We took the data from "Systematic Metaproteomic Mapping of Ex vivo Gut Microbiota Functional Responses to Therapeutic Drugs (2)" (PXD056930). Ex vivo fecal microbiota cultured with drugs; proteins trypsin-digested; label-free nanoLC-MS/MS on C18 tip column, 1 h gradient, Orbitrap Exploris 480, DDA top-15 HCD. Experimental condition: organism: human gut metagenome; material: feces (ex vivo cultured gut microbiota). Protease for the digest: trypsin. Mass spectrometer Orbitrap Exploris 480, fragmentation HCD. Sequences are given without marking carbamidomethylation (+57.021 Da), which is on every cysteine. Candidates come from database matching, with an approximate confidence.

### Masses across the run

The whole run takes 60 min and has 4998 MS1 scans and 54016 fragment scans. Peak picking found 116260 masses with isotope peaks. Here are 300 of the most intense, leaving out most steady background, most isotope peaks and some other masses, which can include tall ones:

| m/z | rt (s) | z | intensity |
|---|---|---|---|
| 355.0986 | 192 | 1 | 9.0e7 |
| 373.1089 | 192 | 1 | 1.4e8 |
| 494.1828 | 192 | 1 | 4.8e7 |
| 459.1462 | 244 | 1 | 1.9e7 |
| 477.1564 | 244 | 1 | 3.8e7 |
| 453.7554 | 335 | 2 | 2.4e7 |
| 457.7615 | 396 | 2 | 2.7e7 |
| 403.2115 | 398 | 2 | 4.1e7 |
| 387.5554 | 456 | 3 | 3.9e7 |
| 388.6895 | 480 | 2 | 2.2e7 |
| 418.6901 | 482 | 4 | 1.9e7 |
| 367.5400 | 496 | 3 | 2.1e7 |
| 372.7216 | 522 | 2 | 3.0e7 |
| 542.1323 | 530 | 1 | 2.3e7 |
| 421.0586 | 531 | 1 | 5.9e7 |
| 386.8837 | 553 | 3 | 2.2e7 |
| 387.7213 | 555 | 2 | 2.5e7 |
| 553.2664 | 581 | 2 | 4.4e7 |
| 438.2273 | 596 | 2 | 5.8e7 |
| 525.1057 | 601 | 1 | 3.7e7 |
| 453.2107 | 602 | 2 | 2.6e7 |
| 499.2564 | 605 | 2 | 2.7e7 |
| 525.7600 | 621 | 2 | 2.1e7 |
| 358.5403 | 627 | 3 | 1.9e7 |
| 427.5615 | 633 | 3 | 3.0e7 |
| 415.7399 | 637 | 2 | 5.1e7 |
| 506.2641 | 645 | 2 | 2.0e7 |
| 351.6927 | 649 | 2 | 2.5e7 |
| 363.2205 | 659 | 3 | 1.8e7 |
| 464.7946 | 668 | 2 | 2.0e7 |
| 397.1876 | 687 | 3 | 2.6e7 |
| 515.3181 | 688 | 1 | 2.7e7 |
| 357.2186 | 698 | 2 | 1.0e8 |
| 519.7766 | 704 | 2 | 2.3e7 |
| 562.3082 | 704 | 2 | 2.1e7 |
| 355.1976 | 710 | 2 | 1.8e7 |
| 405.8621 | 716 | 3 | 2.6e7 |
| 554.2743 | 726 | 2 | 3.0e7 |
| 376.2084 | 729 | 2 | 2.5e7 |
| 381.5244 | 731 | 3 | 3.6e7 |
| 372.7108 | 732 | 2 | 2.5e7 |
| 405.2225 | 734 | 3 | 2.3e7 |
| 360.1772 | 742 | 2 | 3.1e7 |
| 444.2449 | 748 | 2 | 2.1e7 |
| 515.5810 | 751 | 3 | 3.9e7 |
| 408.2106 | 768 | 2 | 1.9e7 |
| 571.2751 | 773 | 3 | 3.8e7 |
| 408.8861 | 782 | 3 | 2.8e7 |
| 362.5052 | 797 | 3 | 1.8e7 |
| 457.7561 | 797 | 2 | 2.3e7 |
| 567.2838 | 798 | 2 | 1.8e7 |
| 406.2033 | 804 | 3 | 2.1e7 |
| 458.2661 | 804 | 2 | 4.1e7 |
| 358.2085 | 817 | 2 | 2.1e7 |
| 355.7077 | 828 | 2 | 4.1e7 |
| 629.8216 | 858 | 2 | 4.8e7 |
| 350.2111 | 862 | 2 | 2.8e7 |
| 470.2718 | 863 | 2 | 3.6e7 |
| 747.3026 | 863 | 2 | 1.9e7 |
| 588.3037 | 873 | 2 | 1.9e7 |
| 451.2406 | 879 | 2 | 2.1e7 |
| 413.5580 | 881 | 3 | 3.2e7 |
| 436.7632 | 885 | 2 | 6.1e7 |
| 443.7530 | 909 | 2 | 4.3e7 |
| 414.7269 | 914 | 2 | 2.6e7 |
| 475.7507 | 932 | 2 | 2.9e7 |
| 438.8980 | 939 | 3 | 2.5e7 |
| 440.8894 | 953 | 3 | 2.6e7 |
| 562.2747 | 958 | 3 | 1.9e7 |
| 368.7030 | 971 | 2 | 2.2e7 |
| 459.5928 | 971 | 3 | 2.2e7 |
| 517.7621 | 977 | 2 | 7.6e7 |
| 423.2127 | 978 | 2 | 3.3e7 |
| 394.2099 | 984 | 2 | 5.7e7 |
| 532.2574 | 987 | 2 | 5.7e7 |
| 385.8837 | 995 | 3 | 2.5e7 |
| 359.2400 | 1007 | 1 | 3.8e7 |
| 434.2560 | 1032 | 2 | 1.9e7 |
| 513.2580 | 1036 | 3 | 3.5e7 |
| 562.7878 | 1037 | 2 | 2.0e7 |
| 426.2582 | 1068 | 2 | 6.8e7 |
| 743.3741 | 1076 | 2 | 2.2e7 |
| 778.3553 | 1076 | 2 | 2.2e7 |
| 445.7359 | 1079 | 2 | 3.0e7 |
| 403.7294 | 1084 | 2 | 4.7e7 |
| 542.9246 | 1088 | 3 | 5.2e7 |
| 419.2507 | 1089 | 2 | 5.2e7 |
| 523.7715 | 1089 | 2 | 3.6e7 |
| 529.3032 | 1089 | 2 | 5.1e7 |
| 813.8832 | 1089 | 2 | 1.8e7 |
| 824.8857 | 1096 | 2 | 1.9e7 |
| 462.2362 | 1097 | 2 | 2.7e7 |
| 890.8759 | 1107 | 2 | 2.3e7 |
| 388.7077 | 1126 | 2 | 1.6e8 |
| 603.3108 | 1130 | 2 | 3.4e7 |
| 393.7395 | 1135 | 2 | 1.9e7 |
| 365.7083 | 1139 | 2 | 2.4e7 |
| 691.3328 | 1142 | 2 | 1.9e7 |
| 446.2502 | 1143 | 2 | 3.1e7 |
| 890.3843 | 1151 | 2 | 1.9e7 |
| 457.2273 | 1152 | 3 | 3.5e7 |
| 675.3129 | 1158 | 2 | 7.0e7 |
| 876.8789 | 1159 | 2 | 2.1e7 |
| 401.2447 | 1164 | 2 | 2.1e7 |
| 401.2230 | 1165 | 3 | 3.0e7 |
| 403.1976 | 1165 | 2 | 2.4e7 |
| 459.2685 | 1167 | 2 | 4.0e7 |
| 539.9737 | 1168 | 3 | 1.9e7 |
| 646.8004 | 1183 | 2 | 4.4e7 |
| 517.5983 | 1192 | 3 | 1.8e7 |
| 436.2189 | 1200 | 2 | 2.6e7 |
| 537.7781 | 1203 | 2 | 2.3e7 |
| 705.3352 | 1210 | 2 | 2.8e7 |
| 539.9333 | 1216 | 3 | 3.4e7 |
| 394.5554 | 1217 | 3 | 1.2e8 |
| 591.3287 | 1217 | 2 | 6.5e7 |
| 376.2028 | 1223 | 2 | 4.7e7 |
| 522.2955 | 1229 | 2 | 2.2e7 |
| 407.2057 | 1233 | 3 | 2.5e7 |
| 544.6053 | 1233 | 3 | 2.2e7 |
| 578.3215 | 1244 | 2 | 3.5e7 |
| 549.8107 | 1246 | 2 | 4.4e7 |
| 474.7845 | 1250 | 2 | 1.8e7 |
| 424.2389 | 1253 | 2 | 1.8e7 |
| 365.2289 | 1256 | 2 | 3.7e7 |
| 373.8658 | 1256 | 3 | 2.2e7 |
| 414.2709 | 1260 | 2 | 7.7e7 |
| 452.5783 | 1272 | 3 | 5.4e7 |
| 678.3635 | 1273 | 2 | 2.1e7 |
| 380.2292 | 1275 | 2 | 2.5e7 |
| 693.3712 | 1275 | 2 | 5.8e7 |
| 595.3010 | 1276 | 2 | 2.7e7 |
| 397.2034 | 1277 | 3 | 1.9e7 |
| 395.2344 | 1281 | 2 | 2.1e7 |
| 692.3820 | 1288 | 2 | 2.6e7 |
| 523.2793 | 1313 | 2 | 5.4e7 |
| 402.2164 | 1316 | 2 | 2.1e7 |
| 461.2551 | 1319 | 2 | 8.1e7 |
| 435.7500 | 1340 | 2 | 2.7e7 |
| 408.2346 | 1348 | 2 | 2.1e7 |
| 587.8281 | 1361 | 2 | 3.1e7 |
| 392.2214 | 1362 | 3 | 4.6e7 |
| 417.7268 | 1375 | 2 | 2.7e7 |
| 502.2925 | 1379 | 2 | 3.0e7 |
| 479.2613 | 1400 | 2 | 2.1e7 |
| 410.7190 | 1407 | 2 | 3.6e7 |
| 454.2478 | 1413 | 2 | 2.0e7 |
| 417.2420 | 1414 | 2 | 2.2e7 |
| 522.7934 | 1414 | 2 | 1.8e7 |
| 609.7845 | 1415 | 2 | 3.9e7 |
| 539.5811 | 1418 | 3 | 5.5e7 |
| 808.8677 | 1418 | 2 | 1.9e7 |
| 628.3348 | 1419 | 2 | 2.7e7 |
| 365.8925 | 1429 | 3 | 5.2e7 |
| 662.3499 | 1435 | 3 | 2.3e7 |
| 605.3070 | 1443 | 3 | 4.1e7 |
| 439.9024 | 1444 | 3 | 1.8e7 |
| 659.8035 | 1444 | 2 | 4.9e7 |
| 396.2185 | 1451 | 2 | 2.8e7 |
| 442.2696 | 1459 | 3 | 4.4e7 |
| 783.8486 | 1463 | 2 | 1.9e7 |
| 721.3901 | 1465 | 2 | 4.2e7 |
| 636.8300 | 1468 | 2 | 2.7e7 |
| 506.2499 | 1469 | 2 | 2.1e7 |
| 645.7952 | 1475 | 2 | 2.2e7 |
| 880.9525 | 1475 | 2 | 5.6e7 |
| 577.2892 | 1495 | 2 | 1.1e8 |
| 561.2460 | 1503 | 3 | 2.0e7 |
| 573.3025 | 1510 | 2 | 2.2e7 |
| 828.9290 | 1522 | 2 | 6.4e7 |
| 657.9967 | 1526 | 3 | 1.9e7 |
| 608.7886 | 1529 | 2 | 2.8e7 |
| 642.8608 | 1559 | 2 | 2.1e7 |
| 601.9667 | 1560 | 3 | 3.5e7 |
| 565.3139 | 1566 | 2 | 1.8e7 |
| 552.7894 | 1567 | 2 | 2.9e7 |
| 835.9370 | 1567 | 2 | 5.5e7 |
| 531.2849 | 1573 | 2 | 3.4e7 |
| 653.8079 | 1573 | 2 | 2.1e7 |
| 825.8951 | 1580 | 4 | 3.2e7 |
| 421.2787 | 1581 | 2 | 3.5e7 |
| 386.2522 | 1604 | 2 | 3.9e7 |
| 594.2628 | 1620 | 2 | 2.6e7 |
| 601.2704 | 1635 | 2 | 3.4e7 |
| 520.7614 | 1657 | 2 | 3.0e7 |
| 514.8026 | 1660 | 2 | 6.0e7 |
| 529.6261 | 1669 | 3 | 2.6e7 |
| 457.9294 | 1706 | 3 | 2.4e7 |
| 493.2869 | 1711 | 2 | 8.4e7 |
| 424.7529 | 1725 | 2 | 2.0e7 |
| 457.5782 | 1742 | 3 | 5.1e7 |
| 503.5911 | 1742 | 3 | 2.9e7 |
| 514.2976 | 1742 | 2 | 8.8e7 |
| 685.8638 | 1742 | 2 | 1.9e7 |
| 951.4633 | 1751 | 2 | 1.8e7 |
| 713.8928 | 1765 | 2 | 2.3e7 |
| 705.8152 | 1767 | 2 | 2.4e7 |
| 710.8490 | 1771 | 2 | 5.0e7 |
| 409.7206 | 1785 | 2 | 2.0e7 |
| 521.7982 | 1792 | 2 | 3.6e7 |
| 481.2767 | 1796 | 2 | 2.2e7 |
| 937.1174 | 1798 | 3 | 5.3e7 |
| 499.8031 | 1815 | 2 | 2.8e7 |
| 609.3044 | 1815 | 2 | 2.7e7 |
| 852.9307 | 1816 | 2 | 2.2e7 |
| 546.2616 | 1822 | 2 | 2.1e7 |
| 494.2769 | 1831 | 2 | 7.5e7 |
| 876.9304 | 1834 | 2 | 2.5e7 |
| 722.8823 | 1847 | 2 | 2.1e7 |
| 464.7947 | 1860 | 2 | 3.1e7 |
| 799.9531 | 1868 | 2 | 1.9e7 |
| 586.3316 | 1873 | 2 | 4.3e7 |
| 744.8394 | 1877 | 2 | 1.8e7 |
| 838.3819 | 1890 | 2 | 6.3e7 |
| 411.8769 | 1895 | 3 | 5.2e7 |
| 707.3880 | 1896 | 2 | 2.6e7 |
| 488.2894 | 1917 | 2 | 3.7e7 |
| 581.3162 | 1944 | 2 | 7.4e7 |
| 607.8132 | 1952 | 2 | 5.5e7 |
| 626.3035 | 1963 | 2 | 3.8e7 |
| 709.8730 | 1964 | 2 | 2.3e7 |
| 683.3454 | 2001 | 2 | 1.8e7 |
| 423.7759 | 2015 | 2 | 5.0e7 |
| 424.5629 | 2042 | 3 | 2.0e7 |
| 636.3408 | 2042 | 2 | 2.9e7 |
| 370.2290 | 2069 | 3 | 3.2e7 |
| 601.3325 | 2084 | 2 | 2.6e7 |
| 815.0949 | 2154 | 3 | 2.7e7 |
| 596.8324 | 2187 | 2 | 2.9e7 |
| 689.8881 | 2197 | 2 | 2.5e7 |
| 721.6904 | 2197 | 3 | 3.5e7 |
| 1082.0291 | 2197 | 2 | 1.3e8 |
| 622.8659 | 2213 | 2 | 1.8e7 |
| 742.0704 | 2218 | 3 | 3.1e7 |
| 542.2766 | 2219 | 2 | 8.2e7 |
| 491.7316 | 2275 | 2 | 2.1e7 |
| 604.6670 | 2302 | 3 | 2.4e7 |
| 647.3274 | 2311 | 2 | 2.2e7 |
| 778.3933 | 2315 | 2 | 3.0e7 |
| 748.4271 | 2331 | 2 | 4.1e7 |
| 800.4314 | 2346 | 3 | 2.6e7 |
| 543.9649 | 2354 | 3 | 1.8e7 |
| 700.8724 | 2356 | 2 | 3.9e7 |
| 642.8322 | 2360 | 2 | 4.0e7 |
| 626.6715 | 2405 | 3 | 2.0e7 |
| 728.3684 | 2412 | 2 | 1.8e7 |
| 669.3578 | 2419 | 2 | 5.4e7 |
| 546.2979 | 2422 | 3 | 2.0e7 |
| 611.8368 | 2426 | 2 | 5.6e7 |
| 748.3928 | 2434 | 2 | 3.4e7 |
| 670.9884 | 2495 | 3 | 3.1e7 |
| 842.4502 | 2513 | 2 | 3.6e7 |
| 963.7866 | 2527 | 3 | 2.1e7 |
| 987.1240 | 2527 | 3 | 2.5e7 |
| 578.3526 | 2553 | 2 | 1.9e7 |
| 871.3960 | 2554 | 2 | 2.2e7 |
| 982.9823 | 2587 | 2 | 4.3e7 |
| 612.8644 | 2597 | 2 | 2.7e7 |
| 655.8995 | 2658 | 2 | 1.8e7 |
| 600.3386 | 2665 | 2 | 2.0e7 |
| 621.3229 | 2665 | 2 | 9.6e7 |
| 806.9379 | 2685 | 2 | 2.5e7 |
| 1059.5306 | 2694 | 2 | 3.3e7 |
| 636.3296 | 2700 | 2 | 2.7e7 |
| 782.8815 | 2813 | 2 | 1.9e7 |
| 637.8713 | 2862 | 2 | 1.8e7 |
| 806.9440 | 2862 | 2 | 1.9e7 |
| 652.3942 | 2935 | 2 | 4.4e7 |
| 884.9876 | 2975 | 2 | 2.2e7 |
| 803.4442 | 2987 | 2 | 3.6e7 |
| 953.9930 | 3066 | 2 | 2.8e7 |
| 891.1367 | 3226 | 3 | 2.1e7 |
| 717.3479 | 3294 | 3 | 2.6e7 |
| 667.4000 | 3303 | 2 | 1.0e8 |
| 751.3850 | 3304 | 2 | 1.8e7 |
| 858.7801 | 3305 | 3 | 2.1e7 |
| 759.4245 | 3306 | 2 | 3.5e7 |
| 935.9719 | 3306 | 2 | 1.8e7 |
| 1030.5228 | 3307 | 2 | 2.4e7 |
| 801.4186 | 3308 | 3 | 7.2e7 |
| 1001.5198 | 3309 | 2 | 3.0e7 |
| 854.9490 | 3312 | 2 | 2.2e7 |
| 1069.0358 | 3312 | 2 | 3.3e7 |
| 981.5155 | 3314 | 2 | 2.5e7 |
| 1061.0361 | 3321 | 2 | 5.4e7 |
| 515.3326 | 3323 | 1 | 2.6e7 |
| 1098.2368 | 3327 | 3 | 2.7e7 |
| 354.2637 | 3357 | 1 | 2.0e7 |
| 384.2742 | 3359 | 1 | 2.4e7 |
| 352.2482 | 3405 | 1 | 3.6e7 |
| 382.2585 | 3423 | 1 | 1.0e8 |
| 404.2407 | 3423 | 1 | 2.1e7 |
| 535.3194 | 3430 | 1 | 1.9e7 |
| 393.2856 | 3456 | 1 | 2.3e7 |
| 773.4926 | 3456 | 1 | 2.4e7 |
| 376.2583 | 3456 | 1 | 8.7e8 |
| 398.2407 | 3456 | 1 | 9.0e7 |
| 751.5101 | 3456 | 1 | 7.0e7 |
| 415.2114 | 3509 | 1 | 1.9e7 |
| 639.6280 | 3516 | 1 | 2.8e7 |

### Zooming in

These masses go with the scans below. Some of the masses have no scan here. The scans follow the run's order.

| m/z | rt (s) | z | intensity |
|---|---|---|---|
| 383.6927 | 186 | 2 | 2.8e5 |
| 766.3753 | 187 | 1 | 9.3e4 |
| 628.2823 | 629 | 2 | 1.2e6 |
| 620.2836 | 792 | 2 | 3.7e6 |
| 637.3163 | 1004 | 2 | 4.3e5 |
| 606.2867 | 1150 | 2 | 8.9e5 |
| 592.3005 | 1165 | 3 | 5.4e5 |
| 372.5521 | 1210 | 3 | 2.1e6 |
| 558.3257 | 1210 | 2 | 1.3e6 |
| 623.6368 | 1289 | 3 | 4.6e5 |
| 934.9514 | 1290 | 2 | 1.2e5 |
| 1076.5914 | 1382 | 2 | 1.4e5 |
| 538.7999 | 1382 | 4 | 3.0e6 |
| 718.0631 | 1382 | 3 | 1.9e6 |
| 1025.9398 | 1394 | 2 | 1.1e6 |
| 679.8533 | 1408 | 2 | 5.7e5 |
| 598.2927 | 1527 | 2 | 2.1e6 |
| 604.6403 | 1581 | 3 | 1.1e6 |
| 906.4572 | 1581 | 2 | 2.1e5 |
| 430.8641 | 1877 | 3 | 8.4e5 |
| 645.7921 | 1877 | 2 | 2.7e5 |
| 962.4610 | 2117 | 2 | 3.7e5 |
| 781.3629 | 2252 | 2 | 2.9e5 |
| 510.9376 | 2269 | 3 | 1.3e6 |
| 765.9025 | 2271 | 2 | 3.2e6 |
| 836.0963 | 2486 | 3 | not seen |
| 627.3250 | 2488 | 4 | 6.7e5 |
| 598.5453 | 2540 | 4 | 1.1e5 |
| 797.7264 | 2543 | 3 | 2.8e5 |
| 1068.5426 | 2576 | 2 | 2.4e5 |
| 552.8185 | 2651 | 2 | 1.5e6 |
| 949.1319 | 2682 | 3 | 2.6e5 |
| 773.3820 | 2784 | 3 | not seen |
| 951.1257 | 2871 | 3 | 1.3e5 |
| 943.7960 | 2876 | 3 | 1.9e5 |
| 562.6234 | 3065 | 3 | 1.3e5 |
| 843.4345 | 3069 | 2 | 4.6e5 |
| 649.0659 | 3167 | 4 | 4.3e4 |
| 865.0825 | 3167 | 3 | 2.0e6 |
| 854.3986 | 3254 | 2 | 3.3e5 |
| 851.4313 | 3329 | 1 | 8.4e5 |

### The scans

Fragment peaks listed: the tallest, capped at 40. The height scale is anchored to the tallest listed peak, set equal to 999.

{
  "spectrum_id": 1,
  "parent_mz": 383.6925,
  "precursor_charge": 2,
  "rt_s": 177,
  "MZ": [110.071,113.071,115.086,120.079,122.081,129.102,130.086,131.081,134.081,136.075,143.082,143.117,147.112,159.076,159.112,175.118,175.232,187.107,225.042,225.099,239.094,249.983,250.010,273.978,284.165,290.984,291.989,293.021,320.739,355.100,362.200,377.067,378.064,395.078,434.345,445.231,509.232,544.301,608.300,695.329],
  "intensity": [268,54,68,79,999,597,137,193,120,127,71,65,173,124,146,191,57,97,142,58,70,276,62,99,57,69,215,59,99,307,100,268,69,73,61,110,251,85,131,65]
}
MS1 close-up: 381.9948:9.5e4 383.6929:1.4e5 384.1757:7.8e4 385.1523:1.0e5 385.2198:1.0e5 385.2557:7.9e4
Annotation:
ion	m/z
y1	147.11
y3	362.20
y4	509.23
y5	608.30
y6	695.33
b2	159.08
y1-H2O	129.10
y1-NH3	130.09
y5-CH4SO	544.30
a2	131.08
Matches:
- ASVM(+15.99)TNK - fairly confident, 90%

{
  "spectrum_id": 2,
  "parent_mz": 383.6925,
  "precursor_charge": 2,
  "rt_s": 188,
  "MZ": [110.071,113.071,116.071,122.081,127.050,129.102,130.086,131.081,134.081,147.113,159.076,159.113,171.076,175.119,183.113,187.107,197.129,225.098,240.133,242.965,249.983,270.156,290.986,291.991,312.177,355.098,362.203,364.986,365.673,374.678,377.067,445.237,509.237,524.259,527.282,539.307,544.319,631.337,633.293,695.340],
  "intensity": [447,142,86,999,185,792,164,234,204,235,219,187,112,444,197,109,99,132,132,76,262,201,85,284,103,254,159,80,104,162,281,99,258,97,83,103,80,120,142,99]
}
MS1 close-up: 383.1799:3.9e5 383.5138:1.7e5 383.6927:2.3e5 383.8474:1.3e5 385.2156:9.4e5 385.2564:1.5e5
Same precursor as scan 1 and at about the same time. Recurring here: scan 1's b2, y1, y3, y4 and y6.
Annotation:
ion	m/z
y1	147.11
y3	362.20
y4	509.24
y6	695.34
b2	159.08
y1-H2O	129.10
y1-NH3	130.09
y4-CH4SO	445.24
y6-CH4SO	631.34
b3-H2O	240.13
a2	131.08
Matches:
- ASVM(+15.99)TNK - fairly confident, 90%

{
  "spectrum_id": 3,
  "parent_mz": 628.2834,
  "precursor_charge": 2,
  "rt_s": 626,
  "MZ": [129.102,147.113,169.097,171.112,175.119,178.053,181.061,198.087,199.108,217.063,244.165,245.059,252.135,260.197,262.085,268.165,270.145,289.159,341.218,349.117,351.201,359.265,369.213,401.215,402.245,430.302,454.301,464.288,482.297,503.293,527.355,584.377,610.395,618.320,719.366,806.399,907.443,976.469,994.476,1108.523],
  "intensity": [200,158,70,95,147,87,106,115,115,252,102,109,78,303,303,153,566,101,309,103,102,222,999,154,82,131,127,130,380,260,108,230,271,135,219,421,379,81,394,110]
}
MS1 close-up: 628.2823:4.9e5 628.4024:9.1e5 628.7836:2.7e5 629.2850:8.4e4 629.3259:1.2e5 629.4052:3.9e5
Annotation:
ion	m/z
y1	175.12
y3	289.16
y4	402.25
y5	503.29
y6	618.32
y7	719.37
y8	806.40
y9	907.44
y10	994.48
y11	1108.52
b2	262.09
b3	349.12
y10-H2O	976.47
b2-CH4SO	198.09
b2-NH3	245.06
Matches:
- M(+15.99)NSTSTDTLGGR - confident, 99%

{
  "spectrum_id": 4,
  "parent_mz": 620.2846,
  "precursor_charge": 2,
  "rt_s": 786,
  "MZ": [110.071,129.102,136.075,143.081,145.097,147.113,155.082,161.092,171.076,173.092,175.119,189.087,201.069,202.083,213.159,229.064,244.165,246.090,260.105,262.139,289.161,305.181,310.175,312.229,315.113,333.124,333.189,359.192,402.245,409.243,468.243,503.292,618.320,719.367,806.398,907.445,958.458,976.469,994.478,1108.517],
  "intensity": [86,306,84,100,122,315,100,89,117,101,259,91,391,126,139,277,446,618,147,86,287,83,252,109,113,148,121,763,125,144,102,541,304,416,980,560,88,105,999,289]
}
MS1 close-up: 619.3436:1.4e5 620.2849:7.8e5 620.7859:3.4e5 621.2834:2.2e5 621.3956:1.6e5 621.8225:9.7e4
Relative to scan 3, this peptide measures about 16.00 Da lighter. Shared peaks include that scan's y4, y5, y6, y7, y8, y9, y10 and y11. Moved by the same mass: scan 3's b2 to 246.09, b3 to 333.12.
Annotation:
ion	m/z
y1	175.12
y3	289.16
y4	402.25
y5	503.29
y6	618.32
y7	719.37
y8	806.40
y9	907.45
y10	994.48
y11	1108.52
b2	246.09
b3	333.12
y10-H2O	976.47
b2-NH3	229.06
b3-H2O	315.11
int(ST-CO)	161.09
int(ST-H2O)	171.08
int(ST)	189.09
int(NS)	202.08
Matches:
- MNSTSTDTLGGR - confident, 99%

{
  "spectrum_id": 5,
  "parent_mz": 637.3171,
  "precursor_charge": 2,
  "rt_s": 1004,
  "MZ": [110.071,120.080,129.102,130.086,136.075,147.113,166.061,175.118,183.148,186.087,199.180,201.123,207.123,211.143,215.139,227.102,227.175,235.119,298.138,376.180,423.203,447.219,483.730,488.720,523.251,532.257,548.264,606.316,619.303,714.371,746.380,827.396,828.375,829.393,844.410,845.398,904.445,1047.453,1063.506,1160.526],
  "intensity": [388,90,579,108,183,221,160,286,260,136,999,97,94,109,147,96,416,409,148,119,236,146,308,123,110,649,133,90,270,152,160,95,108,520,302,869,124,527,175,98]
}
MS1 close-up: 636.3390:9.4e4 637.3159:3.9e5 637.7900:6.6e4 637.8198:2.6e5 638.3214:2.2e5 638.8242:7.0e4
Annotation:
ion	m/z
y1	147.11
y3	376.18
y4	447.22
y5	548.26
y6	619.30
y8	845.40
y8(2+)	423.20
y10	1047.45
b2	227.18
y1-H2O	129.10
y1-NH3	130.09
y8-NH3	828.38
a2	199.18
int(AN)	186.09
int(LS)	201.12
int(PE)	227.10
int(PEA)	298.14
Matches:
- ILSDPEATANDK - confident, 99%

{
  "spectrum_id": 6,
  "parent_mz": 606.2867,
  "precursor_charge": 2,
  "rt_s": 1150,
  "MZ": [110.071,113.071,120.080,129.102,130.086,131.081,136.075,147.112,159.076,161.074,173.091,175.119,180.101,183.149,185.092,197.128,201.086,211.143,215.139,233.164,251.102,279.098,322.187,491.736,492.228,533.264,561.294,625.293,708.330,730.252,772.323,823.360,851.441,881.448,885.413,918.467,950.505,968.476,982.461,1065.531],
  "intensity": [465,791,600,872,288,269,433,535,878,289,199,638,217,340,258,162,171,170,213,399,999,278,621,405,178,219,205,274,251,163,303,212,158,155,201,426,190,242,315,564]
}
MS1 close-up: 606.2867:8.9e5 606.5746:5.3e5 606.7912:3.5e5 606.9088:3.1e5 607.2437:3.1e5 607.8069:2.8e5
Annotation:
ion	m/z
y1	175.12
y5	625.29
y6	772.32
y7	885.41
y8	982.46
y8(2+)	491.74
b2	159.08
y6-CH4SO	708.33
y8-CH4SO	918.47
a2	131.08
Imm-Y	136.08
Matches:
- SAAPLM(+15.99)TYGER - confident, 99%

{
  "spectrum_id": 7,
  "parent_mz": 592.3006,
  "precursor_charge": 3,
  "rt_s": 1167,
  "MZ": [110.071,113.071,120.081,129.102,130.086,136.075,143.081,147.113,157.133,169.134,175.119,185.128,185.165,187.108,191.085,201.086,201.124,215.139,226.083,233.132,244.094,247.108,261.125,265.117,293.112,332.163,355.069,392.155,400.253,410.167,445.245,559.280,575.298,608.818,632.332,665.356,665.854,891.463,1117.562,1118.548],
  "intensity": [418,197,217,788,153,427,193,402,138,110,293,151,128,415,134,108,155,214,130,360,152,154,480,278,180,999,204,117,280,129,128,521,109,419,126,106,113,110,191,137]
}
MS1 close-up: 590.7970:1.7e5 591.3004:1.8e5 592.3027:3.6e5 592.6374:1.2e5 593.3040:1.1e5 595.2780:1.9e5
Annotation:
ion	m/z
y1	175.12
y6	632.33
y12	1117.56
y13(2+)	608.82
y14(2+)	665.36
b2	244.09
b5	559.28
b2-H2O	226.08
y14(2+) iso1	665.85
Matches:
- ENTTIVGGAGDKDAIASR - fairly confident, 90%

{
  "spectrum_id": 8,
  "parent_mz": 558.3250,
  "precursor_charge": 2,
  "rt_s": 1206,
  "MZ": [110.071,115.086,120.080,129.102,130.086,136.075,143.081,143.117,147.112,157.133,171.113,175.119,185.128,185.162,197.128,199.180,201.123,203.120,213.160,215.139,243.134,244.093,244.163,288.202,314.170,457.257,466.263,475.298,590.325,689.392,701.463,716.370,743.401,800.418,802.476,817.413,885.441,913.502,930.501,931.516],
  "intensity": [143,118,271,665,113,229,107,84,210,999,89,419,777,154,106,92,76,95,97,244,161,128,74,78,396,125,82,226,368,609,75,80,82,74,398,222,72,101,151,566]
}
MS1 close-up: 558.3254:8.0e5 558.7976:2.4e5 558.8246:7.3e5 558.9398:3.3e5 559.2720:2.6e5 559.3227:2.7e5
Annotation:
ion	m/z
y1	175.12
y4	475.30
y5	590.33
y6	689.39
y7	802.48
y8	931.52
y8(2+)	466.26
b2	185.13
b3	314.17
y8-H2O	913.50
y8-H2O(2+)	457.26
a2	157.13
int(IV)	213.16
int(LE-CO)	215.14
int(LE)	243.13
Matches:
- ALEIVDTAKR - confident, 99%

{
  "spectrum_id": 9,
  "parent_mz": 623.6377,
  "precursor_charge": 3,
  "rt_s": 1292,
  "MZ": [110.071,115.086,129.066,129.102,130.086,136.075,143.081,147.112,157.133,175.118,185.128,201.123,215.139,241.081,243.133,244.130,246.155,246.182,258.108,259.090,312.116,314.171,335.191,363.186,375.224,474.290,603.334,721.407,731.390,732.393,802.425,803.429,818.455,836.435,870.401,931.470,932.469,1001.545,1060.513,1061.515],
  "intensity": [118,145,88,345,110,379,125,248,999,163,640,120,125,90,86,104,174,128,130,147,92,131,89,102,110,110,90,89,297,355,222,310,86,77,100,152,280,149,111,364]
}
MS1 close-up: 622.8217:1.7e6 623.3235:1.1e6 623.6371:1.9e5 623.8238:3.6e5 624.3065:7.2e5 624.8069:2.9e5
Annotation:
ion	m/z
y1	147.11
y3	335.19
y7	721.41
y8	836.44
b8	870.40
y1-H2O	129.10
y1-NH3	130.09
Imm-Y	136.08
Matches:
- LGDRENANYDSSLVSTK - fairly confident, 90%
Looks chimeric with: ALEEAGAEVEVK/2 at m/z 622.82, with b2 185.13, y2 246.18, b3 314.17, y3 375.22, y4 474.29, y5 603.33, y7 731.39, y8 802.43, y9 931.47, y10 1060.51

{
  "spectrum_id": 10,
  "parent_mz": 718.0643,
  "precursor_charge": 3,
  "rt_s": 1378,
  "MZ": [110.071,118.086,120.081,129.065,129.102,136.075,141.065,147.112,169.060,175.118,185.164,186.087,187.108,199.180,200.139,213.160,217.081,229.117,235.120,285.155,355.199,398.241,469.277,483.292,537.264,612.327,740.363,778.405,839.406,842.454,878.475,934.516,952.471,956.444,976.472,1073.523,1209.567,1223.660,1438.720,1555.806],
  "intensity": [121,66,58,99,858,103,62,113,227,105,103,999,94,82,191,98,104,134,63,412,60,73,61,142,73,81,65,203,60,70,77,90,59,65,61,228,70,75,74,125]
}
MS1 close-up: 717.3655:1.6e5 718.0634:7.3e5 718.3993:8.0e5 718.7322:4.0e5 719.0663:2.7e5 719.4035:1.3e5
Annotation:
ion	m/z
y1	118.09
y7	839.41
y8	976.47
y9	1073.52
y9(2+)	537.26
y14	1555.81
y14(2+)	778.41
y15(2+)	842.45
y17(2+)	934.52
b2	186.09
b3	285.16
b4	398.24
b5	469.28
y2-H2O	229.12
b2-NH3	169.06
int(VL-CO)	185.16
int(AK)	200.14
int(VL)	213.16
int(ES)	217.08
int(PH)	235.12
int(PGSI)	355.20
int(PGSIK)	483.29
Imm-H	110.07
Imm-F	120.08
Matches:
- GQVLAKPGSIKPHTKFESEV - fairly confident, 90%

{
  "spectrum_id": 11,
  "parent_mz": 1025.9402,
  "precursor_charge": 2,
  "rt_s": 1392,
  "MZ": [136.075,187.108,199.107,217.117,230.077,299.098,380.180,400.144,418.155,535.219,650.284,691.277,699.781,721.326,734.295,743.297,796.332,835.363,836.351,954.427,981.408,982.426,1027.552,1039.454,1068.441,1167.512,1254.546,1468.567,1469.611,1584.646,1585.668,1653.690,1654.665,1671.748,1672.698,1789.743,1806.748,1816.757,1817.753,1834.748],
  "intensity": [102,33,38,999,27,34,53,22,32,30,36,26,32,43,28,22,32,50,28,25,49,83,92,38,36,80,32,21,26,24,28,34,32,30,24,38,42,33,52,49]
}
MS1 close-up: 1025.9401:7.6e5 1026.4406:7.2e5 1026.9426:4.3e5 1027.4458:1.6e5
Annotation:
ion	m/z
y2	217.12
y3	380.18
y15	1653.69
b2	187.11
b6	650.28
b7	721.33
b8	835.36
b9	982.43
b10	1039.45
b11	1167.51
b12	1254.55
b15	1584.65
b16(2+)	836.35
b17	1834.75
y2-H2O	199.11
b16-NH3	1654.67
b17-H2O	1816.76
b17-NH3	1817.75
a17	1806.75
int(ND)	230.08
int(STND)	418.16
Imm-Y	136.08
Matches:
- VSPNDHANFGQSTNDSYPT - confident, 99%

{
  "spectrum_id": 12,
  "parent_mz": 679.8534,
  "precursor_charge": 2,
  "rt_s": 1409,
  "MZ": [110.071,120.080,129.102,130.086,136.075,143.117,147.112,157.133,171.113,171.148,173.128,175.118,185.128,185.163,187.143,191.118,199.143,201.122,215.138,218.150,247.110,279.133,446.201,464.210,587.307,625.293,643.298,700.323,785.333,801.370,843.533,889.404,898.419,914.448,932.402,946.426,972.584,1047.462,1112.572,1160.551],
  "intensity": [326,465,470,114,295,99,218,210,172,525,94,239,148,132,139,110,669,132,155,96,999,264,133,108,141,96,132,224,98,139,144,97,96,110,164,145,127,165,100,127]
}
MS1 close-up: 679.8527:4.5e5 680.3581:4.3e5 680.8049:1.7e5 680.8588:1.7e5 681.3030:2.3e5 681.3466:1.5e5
Annotation:
ion	m/z
y2	247.11
y8	889.40
y9	946.43
y11	1160.55
b2	199.14
a2	171.15
int(PSKDNT)	643.30
Matches:
- VVLTGPSKDNTPM - fairly confident, 90%

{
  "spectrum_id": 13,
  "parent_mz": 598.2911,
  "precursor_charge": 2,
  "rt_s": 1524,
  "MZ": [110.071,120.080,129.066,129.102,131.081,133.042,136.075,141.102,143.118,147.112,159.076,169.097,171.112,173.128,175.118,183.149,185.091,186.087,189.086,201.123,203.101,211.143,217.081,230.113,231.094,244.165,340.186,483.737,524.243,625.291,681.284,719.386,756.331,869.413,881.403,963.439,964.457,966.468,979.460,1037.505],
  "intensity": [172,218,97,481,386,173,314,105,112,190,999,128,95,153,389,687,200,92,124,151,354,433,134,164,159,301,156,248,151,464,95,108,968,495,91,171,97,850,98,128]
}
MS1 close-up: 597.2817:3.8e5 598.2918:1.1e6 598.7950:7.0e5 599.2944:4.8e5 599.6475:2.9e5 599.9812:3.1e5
Compared with scan 6, the neutral mass is about 15.99 Da lighter. Recurring here: that scan's b2, y1 and y5. Shifted by that mass, divided by the ion's charge: scan 6's y6 to 756.33, y7 to 869.41, y8 to 966.47, y8(2+) to 483.74.
Annotation:
ion	m/z
y1	175.12
y4	524.24
y5	625.29
y6	756.33
y7	869.41
y8	966.47
y8(2+)	483.74
y9	1037.51
b2	159.08
b3	230.11
a2	131.08
int(AP-CO)	141.10
int(AP)	169.10
int(PL-CO)	183.15
int(PL)	211.14
Imm-Y	136.08
Matches:
- SAAPLMTYGER - confident, 99%

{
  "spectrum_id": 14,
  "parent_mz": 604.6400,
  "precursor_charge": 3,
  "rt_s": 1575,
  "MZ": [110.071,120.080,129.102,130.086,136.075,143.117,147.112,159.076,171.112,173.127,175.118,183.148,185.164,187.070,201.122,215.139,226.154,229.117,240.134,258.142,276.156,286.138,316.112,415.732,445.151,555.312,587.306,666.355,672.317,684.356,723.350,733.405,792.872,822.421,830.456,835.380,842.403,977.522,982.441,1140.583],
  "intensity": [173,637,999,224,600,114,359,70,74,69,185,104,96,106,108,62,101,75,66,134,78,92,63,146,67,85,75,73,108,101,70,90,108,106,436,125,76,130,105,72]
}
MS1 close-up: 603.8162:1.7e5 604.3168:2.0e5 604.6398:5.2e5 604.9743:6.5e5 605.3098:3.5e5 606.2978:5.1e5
Annotation:
ion	m/z
y1	147.11
y2	276.16
y6	733.41
y7	830.46
y7(2+)	415.73
y8	977.52
y9	1140.58
y13(2+)	792.87
y14(2+)	842.40
b6	672.32
b7	835.38
b8	982.44
y1-H2O	129.10
y1-NH3	130.09
y2-H2O	258.14
y5-H2O	587.31
int(DA-CO)	159.08
int(TV-CO)	173.13
int(DA)	187.07
int(TV)	201.12
int(PK)	226.15
int(VE)	229.12
int(VDA)	286.14
int(DAE)	316.11
int(DAEE)	445.15
int(PKETV)	555.31
int(PKETVE)	684.36
Imm-F	120.08
Imm-Y	136.08
Matches:
- KVDAEEYFPKETVEK - confident, 99%

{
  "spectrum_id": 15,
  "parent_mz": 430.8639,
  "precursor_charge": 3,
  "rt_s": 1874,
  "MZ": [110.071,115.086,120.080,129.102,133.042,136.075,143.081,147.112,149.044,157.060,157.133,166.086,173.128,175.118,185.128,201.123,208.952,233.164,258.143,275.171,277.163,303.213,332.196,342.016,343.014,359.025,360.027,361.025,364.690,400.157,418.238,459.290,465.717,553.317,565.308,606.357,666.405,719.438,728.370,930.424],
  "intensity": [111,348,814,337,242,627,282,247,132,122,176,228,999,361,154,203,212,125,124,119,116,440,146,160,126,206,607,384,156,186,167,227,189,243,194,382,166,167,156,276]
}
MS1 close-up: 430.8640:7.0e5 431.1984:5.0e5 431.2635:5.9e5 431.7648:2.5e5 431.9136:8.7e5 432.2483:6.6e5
Annotation:
ion	m/z
y1	175.12
y2	303.21
y3	418.24
y4	565.31
y5	728.37
y5(2+)	364.69
y7	930.42
y7(2+)	465.72
a1	133.04
Imm-F	120.08
Imm-Y	136.08
Matches:
- CSISDYFDKR - confident, 99%

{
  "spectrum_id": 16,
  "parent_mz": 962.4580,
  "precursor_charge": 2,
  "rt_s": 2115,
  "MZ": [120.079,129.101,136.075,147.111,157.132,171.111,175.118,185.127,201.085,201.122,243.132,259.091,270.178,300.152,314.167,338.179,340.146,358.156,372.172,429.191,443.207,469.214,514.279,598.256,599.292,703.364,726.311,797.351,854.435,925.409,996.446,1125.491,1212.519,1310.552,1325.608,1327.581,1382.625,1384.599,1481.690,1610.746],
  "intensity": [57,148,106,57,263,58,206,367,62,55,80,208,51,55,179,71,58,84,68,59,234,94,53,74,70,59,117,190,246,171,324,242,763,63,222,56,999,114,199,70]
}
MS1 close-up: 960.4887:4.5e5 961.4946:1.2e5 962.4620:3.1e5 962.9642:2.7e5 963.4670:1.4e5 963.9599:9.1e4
Annotation:
ion	m/z
y1	175.12
y2	338.18
y3	469.21
y4	598.26
y5	726.31
y6	797.35
y7	925.41
y8	996.45
y9	1125.49
y10	1212.52
y11	1325.61
y12	1382.63
y13	1481.69
y14	1610.75
b2	185.13
b3	314.17
b4	443.21
b6	599.29
a2	157.13
int(GL)	171.11
int(EA)	201.09
int(LS)	201.12
int(LE)	243.13
int(EE)	259.09
int(VGL)	270.18
int(EEV-H2O)	340.15
int(EEV)	358.16
int(LEE)	372.17
Imm-Y	136.08
Matches:
- ALEEVGLSEAQAQEMYR - confident, 99%

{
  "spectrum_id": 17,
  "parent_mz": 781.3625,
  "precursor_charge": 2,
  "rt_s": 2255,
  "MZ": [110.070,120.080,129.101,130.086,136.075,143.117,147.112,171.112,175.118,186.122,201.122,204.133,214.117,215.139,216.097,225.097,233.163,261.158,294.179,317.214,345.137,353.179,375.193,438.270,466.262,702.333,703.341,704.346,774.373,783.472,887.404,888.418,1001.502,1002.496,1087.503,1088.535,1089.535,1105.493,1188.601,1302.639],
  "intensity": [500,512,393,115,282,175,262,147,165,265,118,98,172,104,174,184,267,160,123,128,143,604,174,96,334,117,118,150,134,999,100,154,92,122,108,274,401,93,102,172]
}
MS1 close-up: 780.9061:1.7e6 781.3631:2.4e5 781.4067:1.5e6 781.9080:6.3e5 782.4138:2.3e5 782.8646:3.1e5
Annotation:
ion	m/z
y1	147.11
b2	216.10
b3	345.14
y1-H2O	129.10
y1-NH3	130.09
y2-NH3	201.12
Imm-F	120.08
Imm-Y	136.08
Matches:
- TNEIFEANYDFAK - fairly confident, 90%

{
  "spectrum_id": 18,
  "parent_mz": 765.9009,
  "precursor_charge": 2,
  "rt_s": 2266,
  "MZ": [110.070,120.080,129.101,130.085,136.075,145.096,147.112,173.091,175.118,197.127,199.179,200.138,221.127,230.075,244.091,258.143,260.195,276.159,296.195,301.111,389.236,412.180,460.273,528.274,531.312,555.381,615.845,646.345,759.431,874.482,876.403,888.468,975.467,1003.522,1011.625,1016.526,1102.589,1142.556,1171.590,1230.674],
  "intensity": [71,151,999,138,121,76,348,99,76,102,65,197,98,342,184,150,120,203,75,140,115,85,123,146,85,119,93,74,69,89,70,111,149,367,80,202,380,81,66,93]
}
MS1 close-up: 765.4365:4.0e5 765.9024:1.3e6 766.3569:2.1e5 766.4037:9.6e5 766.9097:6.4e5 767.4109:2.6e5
Annotation:
ion	m/z
y1	147.11
y3	389.24
y4	460.27
y5	531.31
y8	874.48
y9	1003.52
y10	1102.59
y11	1230.67
y11(2+)	615.85
b2	230.08
b3	301.11
b5	528.27
b11	1142.56
y1-H2O	129.10
y1-NH3	130.09
y2-H2O	258.14
b4-NH3	412.18
int(AK)	200.14
Matches:
- DNAKVEETLAALEK - confident, 99%
Looks chimeric with: TAENVQEITEALGR/2 at m/z 765.89, with b2 173.09, y1 175.12, y6 646.35, y7 759.43, y8 888.47, y9 1016.53

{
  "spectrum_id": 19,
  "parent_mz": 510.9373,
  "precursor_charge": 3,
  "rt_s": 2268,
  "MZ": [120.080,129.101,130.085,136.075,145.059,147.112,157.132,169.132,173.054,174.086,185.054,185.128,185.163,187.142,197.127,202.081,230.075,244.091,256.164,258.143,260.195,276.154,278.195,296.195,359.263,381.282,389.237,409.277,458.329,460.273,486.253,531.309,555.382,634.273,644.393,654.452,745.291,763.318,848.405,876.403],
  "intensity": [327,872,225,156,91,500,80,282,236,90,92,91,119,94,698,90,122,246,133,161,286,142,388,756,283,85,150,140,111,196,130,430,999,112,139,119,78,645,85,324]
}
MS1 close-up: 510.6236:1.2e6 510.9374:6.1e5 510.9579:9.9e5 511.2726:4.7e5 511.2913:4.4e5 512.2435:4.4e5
The same neutral mass as scan 18, in a different charge state and at about the same time. Shared peaks include scan 18's b2, y1, y3, y4 and y5.
Annotation:
ion	m/z
y1	147.11
y2	276.15
y3	389.24
y4	460.27
y5	531.31
y6	644.39
b2	230.08
y1-H2O	129.10
y1-NH3	130.09
y2-H2O	258.14
a2	202.08
int(LAA)	256.16
int(KVEE)	486.25
Matches:
- DNAKVEETLAALEK - confident, 99%
Looks chimeric with: DGAFKDEIVPVVIK/3 at m/z 510.62, with b2 173.05, b3 244.09, y2 260.20, y3 359.26, y4 458.33, y5 555.38, y6 654.45, b7 763.32, b8 876.40

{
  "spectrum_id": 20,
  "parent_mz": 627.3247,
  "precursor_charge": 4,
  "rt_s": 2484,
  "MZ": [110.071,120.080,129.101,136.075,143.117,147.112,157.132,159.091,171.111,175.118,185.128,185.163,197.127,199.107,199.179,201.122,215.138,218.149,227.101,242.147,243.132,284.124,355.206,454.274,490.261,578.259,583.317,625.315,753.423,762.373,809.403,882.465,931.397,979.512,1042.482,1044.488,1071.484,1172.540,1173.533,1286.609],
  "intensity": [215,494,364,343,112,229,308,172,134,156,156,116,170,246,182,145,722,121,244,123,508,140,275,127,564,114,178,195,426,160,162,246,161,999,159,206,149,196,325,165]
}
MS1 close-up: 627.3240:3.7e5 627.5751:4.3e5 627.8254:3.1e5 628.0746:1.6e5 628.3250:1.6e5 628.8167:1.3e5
Annotation:
ion	m/z
y1	147.11
y2	218.15
y3	355.21
y4	454.27
y5	583.32
y7	753.42
y8	882.47
y9	979.51
y9(2+)	490.26
b2	243.13
b10	1042.48
b11	1173.53
b12	1286.61
y1-H2O	129.10
y2-NH3	201.12
b11-H2O(2+)	578.26
a2	215.14
int(GI-CO)	143.12
int(GI)	171.11
int(PE-CO)	199.11
int(PE)	227.10
int(LQ)	242.15
int(PEG)	284.12
int(PEGIEV)	625.32
Imm-H	110.07
Imm-F	120.08
Matches:
- LEAGQTFHASMLQLPEGIEVHAK - confident, 99%

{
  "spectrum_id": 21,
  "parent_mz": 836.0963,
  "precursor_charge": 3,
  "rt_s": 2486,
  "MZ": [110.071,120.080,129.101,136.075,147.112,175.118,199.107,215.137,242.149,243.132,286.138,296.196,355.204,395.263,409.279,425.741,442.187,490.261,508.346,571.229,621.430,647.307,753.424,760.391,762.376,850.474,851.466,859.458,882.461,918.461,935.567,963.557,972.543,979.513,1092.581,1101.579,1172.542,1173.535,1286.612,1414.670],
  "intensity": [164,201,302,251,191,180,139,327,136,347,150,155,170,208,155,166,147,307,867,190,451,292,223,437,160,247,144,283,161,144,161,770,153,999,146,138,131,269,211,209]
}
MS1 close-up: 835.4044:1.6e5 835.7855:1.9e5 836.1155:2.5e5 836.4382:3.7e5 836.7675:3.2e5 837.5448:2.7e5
Same neutral mass as scan 20, at another charge and at about the same time. The peaks in common include scan 20's b11, b12, y1, y3, y7, y8, y9 and y9(2+).
Annotation:
ion	m/z
y1	147.11
y3	355.20
y7	753.42
y8	882.46
y9	979.51
y9(2+)	490.26
b2	243.13
b11	1173.54
b12	1286.61
b13	1414.67
y1-H2O	129.10
a2	215.14
Imm-H	110.07
Imm-F	120.08
Matches:
- LEAGQTFHASMLQLPEGIEVHAK - fairly confident, 90%

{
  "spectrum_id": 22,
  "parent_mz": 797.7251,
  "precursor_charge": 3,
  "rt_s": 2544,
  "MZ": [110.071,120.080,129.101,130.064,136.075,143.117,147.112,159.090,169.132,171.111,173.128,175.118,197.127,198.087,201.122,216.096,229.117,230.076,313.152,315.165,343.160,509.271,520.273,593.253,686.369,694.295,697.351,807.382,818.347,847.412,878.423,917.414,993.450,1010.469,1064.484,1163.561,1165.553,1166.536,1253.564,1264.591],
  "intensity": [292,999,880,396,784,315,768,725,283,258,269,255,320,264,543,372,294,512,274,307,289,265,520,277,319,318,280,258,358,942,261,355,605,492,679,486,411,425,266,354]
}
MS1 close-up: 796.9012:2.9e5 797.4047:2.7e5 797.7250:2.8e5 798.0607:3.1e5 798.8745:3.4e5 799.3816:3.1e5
Annotation:
ion	m/z
y1	147.11
y5	593.25
y6	694.30
y7	807.38
y8	878.42
y9	993.45
y11	1163.56
y12	1264.59
y1-H2O	129.10
y2-NH3(2+)	130.06
Imm-W	159.09
Matches:
- RKNPNTWTETGLDALTADMEK - fairly confident, 90%

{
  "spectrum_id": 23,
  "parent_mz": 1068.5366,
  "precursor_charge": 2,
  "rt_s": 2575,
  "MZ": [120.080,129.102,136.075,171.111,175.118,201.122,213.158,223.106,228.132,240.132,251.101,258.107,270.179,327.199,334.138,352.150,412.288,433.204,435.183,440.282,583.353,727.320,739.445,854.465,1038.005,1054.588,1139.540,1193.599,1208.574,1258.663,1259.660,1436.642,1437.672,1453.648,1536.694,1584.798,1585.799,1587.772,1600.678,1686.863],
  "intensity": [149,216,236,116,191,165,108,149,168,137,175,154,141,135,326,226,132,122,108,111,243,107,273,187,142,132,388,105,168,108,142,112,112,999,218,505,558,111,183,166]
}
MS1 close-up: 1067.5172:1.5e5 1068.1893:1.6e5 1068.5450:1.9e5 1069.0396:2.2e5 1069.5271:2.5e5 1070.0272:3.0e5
Annotation:
ion	m/z
y1	175.12
y5	583.35
y7	739.45
y8	854.47
y10	1054.59
y12	1258.66
y15	1584.80
b2	251.10
b3	352.15
b3-H2O	334.14
b4-H2O	433.20
b14-H2O	1436.64
b15-NH3	1536.69
a2	223.11
int(TV)	201.12
Imm-F	120.08
Imm-Y	136.08
y12 iso1	1259.66
y15 iso1	1585.80
Matches:
- SYTVTPNDGFSIN(+0.98)GVPTPLR - fairly confident, 90%

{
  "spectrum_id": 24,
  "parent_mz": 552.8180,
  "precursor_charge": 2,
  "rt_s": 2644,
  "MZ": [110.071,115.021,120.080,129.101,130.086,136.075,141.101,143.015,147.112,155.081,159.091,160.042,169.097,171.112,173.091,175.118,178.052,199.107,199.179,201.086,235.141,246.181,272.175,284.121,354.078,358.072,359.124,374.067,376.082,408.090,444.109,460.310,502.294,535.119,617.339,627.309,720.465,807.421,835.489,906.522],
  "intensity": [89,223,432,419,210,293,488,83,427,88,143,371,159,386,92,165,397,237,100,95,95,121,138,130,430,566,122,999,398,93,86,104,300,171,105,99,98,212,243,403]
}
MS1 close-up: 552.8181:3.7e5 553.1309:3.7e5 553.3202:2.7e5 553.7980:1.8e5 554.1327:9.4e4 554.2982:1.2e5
Annotation:
ion	m/z
y1	147.11
y2	246.18
y4	460.31
y6	720.47
y7	835.49
y8	906.52
y9(2+)	502.29
b2	199.11
y1-H2O	129.10
y1-NH3	130.09
b6-H2O	627.31
a2	171.11
int(PAD)	284.12
Imm-F	120.08
Matches:
- TPADFLTLVK - confident, 99%

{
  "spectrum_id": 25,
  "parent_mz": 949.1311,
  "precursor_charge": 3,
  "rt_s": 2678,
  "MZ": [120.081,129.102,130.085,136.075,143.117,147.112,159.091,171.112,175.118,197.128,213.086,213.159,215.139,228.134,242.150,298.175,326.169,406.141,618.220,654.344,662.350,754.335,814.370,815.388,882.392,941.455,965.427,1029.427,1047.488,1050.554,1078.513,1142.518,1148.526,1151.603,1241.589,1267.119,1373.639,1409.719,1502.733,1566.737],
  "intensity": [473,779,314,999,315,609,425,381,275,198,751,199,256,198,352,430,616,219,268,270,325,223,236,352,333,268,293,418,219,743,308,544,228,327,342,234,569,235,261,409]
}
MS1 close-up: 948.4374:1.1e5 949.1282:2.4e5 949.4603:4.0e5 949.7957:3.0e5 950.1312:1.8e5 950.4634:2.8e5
Annotation:
ion	m/z
y1	147.11
y6	754.34
y7	882.39
y8	1029.43
y9	1142.52
y10	1241.59
y13	1566.74
b2	215.14
b9	815.39
y1-H2O	129.10
y1-NH3	130.09
y8-CH4SO	965.43
y9-CH4SO	1078.51
b2-H2O	197.13
b3-H2O	298.18
b12-H2O	1148.53
int(LPD)	326.17
Imm-Y	136.08
Matches:
- LTTAANAGDYSTLPDIVLM(+15.99)QDNSYQK - fairly confident, 90%

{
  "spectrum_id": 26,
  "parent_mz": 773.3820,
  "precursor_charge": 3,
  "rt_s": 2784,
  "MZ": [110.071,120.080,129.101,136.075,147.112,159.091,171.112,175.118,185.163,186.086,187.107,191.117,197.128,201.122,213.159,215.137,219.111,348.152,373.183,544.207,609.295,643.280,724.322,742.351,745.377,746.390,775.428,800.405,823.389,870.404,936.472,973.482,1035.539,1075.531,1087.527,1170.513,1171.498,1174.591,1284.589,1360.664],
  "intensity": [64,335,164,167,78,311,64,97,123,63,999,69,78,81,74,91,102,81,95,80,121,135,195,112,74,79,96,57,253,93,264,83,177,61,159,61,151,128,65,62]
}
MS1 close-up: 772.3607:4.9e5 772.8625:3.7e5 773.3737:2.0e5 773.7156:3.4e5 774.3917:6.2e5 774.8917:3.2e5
Annotation:
ion	m/z
y1	175.12
y5	609.30
y6	724.32
y7	823.39
y8	936.47
y9	1035.54
b4	544.21
b5	643.28
b6	742.35
b7	870.40
b10	1170.51
Imm-H	110.07
Imm-F	120.08
Imm-Y	136.08
Matches:
- DQHYVVQNGEIVIVDEFTGR - confident, 99%

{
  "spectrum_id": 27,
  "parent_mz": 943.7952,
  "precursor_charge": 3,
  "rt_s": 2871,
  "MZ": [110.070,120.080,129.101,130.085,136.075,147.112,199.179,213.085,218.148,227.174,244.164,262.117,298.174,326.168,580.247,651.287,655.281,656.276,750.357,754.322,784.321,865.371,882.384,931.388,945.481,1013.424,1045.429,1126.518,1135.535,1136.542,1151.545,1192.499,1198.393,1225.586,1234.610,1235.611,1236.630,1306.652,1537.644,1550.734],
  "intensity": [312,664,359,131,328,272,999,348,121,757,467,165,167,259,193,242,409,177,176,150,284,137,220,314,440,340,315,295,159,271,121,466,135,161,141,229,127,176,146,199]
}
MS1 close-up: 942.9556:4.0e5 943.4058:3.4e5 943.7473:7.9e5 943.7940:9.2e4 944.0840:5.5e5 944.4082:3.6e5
Against scan 25, this peptide measures about 16.01 Da lighter. The peaks in common include scan 25's y1, y6 and y7. Shifted by that mass: scan 25's y8 to 1013.42, y9 to 1126.52, y10 to 1225.59, y13 to 1550.73.
Annotation:
ion	m/z
y1	147.11
y6	754.32
y7	882.38
y8	1013.42
y9	1126.52
y10	1225.59
y13	1550.73
y1-H2O	129.10
y1-NH3	130.09
y7-NH3	865.37
b3-H2O	298.17
int(LPD)	326.17
Imm-Y	136.08
Matches:
- LTTAANAGDYSTLPDIVLMQDNSYQK - fairly confident, 90%

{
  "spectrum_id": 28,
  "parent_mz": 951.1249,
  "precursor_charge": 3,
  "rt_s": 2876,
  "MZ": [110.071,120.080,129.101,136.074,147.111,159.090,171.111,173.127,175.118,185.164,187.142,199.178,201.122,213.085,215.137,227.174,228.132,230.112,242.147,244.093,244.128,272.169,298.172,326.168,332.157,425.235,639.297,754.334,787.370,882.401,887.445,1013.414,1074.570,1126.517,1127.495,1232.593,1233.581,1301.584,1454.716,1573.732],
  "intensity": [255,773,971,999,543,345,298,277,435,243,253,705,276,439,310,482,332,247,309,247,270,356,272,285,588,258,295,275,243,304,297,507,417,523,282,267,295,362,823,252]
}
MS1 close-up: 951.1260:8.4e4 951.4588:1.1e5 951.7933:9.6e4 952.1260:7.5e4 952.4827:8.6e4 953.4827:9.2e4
Annotation:
ion	m/z
y1	147.11
y5	639.30
y6	754.33
y7	882.40
y8	1013.41
y9	1126.52
b2	215.14
b13	1301.58
y1-H2O	129.10
b3-H2O	298.17
a2	187.14
int(TAA)	244.13
int(LPD)	326.17
int(PDIV)	425.24
Imm-Y	136.07
Matches:
- LTTAANAGDYSTLPDIVLMQDNSYQK with a sodium ion in place of a proton (+21.982 Da); the site is not settled - tentative, 40%
- something else - tentative, 60%

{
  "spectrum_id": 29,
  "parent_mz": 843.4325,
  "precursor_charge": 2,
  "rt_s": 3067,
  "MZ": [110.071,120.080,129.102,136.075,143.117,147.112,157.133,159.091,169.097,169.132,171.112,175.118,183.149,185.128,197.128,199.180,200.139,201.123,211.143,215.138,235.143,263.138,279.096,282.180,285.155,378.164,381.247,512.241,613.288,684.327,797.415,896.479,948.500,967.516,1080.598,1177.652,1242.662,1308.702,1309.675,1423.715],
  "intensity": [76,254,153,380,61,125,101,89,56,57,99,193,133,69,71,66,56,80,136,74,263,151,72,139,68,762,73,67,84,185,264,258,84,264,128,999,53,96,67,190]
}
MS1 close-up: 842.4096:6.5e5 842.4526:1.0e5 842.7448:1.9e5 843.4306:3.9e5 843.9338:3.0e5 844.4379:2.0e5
Annotation:
ion	m/z
y1	175.12
y4	512.24
y5	613.29
y6	684.33
y7	797.42
y8	896.48
y9	967.52
y10	1080.60
y11	1177.65
y12	1308.70
y13	1423.72
b2	263.14
b3	378.16
a2	235.14
int(AV-CO)	143.12
int(LA-CO)	157.13
int(AV)	171.11
int(PL-CO)	183.15
int(LA)	185.13
int(PL)	211.14
int(YD)	279.10
int(PLA)	282.18
int(PLAV)	381.25
Imm-Y	136.08
Matches:
- VYDMPLAVLATSSYR - confident, 99%

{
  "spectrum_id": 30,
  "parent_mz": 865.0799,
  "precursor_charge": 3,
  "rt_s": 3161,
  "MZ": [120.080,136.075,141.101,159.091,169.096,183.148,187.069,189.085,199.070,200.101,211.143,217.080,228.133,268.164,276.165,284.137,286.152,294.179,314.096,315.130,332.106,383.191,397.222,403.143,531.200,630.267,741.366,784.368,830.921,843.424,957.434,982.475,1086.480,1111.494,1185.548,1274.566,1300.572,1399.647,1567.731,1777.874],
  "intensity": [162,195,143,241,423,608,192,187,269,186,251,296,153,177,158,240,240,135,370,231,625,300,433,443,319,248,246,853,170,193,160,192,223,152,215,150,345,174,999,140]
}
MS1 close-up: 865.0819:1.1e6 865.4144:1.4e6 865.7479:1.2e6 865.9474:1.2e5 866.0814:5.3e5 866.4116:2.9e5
Annotation:
ion	m/z
y2	294.18
y5	741.37
y7	957.43
y8	1086.48
y9	1185.55
y10	1300.57
y11	1399.65
y13	1567.73
y13(2+)	784.37
y15	1777.87
y16(2+)	982.48
b2	217.08
b3	332.11
b4	403.14
b5	531.20
b6	630.27
b2-H2O	199.07
b3-H2O	314.10
a2	189.09
int(PA-CO)	141.10
int(PA)	169.10
int(PI-CO)	183.15
int(DA)	187.07
int(AQ)	200.10
int(PI)	211.14
int(QV)	228.13
int(PAV)	268.16
int(WP)	284.14
int(VW)	286.15
int(DAQ)	315.13
int(PAVD)	383.19
int(WPI)	397.22
Imm-F	120.08
Imm-Y	136.08
Imm-W	159.09
Matches:
- DTDAQVWPIPAVDVETDHFYFK - confident, 99%

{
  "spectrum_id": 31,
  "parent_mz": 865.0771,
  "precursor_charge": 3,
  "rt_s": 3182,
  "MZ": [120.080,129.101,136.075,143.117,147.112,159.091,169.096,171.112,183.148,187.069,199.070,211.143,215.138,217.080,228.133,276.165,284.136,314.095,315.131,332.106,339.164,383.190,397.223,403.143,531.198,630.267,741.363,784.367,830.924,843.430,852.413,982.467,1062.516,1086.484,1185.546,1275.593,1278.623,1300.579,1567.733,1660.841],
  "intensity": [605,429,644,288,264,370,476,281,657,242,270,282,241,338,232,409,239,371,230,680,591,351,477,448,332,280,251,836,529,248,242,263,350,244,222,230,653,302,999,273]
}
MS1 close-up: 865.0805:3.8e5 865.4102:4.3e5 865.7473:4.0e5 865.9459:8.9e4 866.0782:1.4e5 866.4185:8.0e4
The same precursor as scan 30 and at about the same time. The peaks in common include that scan's b6, y5, y8, y9, y10, y13, y13(2+) and y16(2+).
Annotation:
ion	m/z
y1	147.11
y5	741.36
y8	1086.48
y9	1185.55
y10	1300.58
y13	1567.73
y13(2+)	784.37
y16(2+)	982.47
b2	217.08
b3	332.11
b4	403.14
b5	531.20
b6	630.27
y1-H2O	129.10
b2-H2O	199.07
b3-H2O	314.10
int(AV-CO)	143.12
int(PA)	169.10
int(AV)	171.11
int(PI-CO)	183.15
int(DA)	187.07
int(PI)	211.14
int(QV)	228.13
int(WP)	284.14
int(PAVD)	383.19
int(WPI)	397.22
Imm-F	120.08
Imm-Y	136.08
Imm-W	159.09
Matches:
- DTDAQVWPIPAVDVETDHFYFK - confident, 99%

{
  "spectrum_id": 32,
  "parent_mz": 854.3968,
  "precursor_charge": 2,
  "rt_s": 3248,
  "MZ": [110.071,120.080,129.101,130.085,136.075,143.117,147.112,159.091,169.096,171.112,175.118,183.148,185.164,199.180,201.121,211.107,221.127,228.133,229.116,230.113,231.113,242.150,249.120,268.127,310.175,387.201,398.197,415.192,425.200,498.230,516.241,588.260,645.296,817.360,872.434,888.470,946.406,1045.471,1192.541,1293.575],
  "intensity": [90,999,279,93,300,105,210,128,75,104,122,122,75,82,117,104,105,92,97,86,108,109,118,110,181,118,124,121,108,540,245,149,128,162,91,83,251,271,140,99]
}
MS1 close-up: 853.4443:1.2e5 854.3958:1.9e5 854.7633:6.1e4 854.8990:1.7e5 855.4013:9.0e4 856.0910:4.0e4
Annotation:
ion	m/z
y1	147.11
y2	310.18
y3	425.20
y4	588.26
y6	817.36
y7	946.41
y8	1045.47
y9	1192.54
y10	1293.58
b2	211.11
b3	268.13
b4	415.19
b5	516.24
y1-H2O	129.10
y1-NH3	130.09
b5-H2O	498.23
b6-H2O	645.30
a4	387.20
int(VE-CO)	201.12
int(FT-CO)	221.13
int(VE)	229.12
int(TQ)	230.11
int(FT)	249.12
Imm-F	120.08
Imm-Y	136.08
Matches:
- IN(-17.03)GFTFVETQYDYK - leaning, 65%
- something else - doubtful, 35%

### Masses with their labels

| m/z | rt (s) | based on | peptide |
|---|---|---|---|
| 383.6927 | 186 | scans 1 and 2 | ASVM(+15.99)TNK |
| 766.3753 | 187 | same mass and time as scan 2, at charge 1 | ASVM(+15.99)TNK |
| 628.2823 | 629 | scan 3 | M(+15.99)NSTSTDTLGGR |
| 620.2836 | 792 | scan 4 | MNSTSTDTLGGR |
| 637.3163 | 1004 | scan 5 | ILSDPEATANDK |
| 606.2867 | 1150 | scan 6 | SAAPLM(+15.99)TYGER |
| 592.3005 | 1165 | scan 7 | ENTTIVGGAGDKDAIASR |
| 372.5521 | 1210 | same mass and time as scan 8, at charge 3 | ALEIVDTAKR |
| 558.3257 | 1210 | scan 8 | ALEIVDTAKR |
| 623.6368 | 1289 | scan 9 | LGDRENANYDSSLVSTK |
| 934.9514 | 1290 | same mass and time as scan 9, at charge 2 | LGDRENANYDSSLVSTK |
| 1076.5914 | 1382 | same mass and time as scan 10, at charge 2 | GQVLAKPGSIKPHTKFESEV |
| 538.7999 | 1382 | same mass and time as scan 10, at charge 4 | GQVLAKPGSIKPHTKFESEV |
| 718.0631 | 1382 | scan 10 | GQVLAKPGSIKPHTKFESEV |
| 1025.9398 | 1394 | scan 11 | VSPNDHANFGQSTNDSYPT |
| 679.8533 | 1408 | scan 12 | VVLTGPSKDNTPM |
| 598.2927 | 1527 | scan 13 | SAAPLMTYGER |
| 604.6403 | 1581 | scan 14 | KVDAEEYFPKETVEK |
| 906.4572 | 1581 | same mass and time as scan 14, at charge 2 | KVDAEEYFPKETVEK |
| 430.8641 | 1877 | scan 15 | CSISDYFDKR |
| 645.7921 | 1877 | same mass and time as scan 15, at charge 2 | CSISDYFDKR |
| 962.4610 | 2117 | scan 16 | ALEEVGLSEAQAQEMYR |
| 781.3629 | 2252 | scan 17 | TNEIFEANYDFAK |
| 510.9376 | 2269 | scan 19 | DNAKVEETLAALEK |
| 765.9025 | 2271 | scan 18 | DNAKVEETLAALEK |
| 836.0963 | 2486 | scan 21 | LEAGQTFHASMLQLPEGIEVHAK |
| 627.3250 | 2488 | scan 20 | LEAGQTFHASMLQLPEGIEVHAK |
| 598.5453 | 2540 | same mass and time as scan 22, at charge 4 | RKNPNTWTETGLDALTADMEK |
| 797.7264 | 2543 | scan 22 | RKNPNTWTETGLDALTADMEK |
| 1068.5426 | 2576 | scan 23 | SYTVTPNDGFSIN(+0.98)GVPTPLR |
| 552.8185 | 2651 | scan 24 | TPADFLTLVK |
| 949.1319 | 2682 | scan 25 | LTTAANAGDYSTLPDIVLM(+15.99)QDNSYQK |
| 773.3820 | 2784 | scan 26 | DQHYVVQNGEIVIVDEFTGR |
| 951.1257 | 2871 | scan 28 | LTTAANAGDYSTLPDIVLMQDNSYQK with a sodium ion in place of a proton (+21.982 Da) (unlocalised) (only a guess) |
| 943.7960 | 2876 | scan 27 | LTTAANAGDYSTLPDIVLMQDNSYQK |
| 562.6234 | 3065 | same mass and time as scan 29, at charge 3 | VYDMPLAVLATSSYR |
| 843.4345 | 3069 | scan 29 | VYDMPLAVLATSSYR |
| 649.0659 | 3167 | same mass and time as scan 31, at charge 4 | DTDAQVWPIPAVDVETDHFYFK |
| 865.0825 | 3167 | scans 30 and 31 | DTDAQVWPIPAVDVETDHFYFK |
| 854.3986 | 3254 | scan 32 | IN(-17.03)GFTFVETQYDYK (uncertain) |
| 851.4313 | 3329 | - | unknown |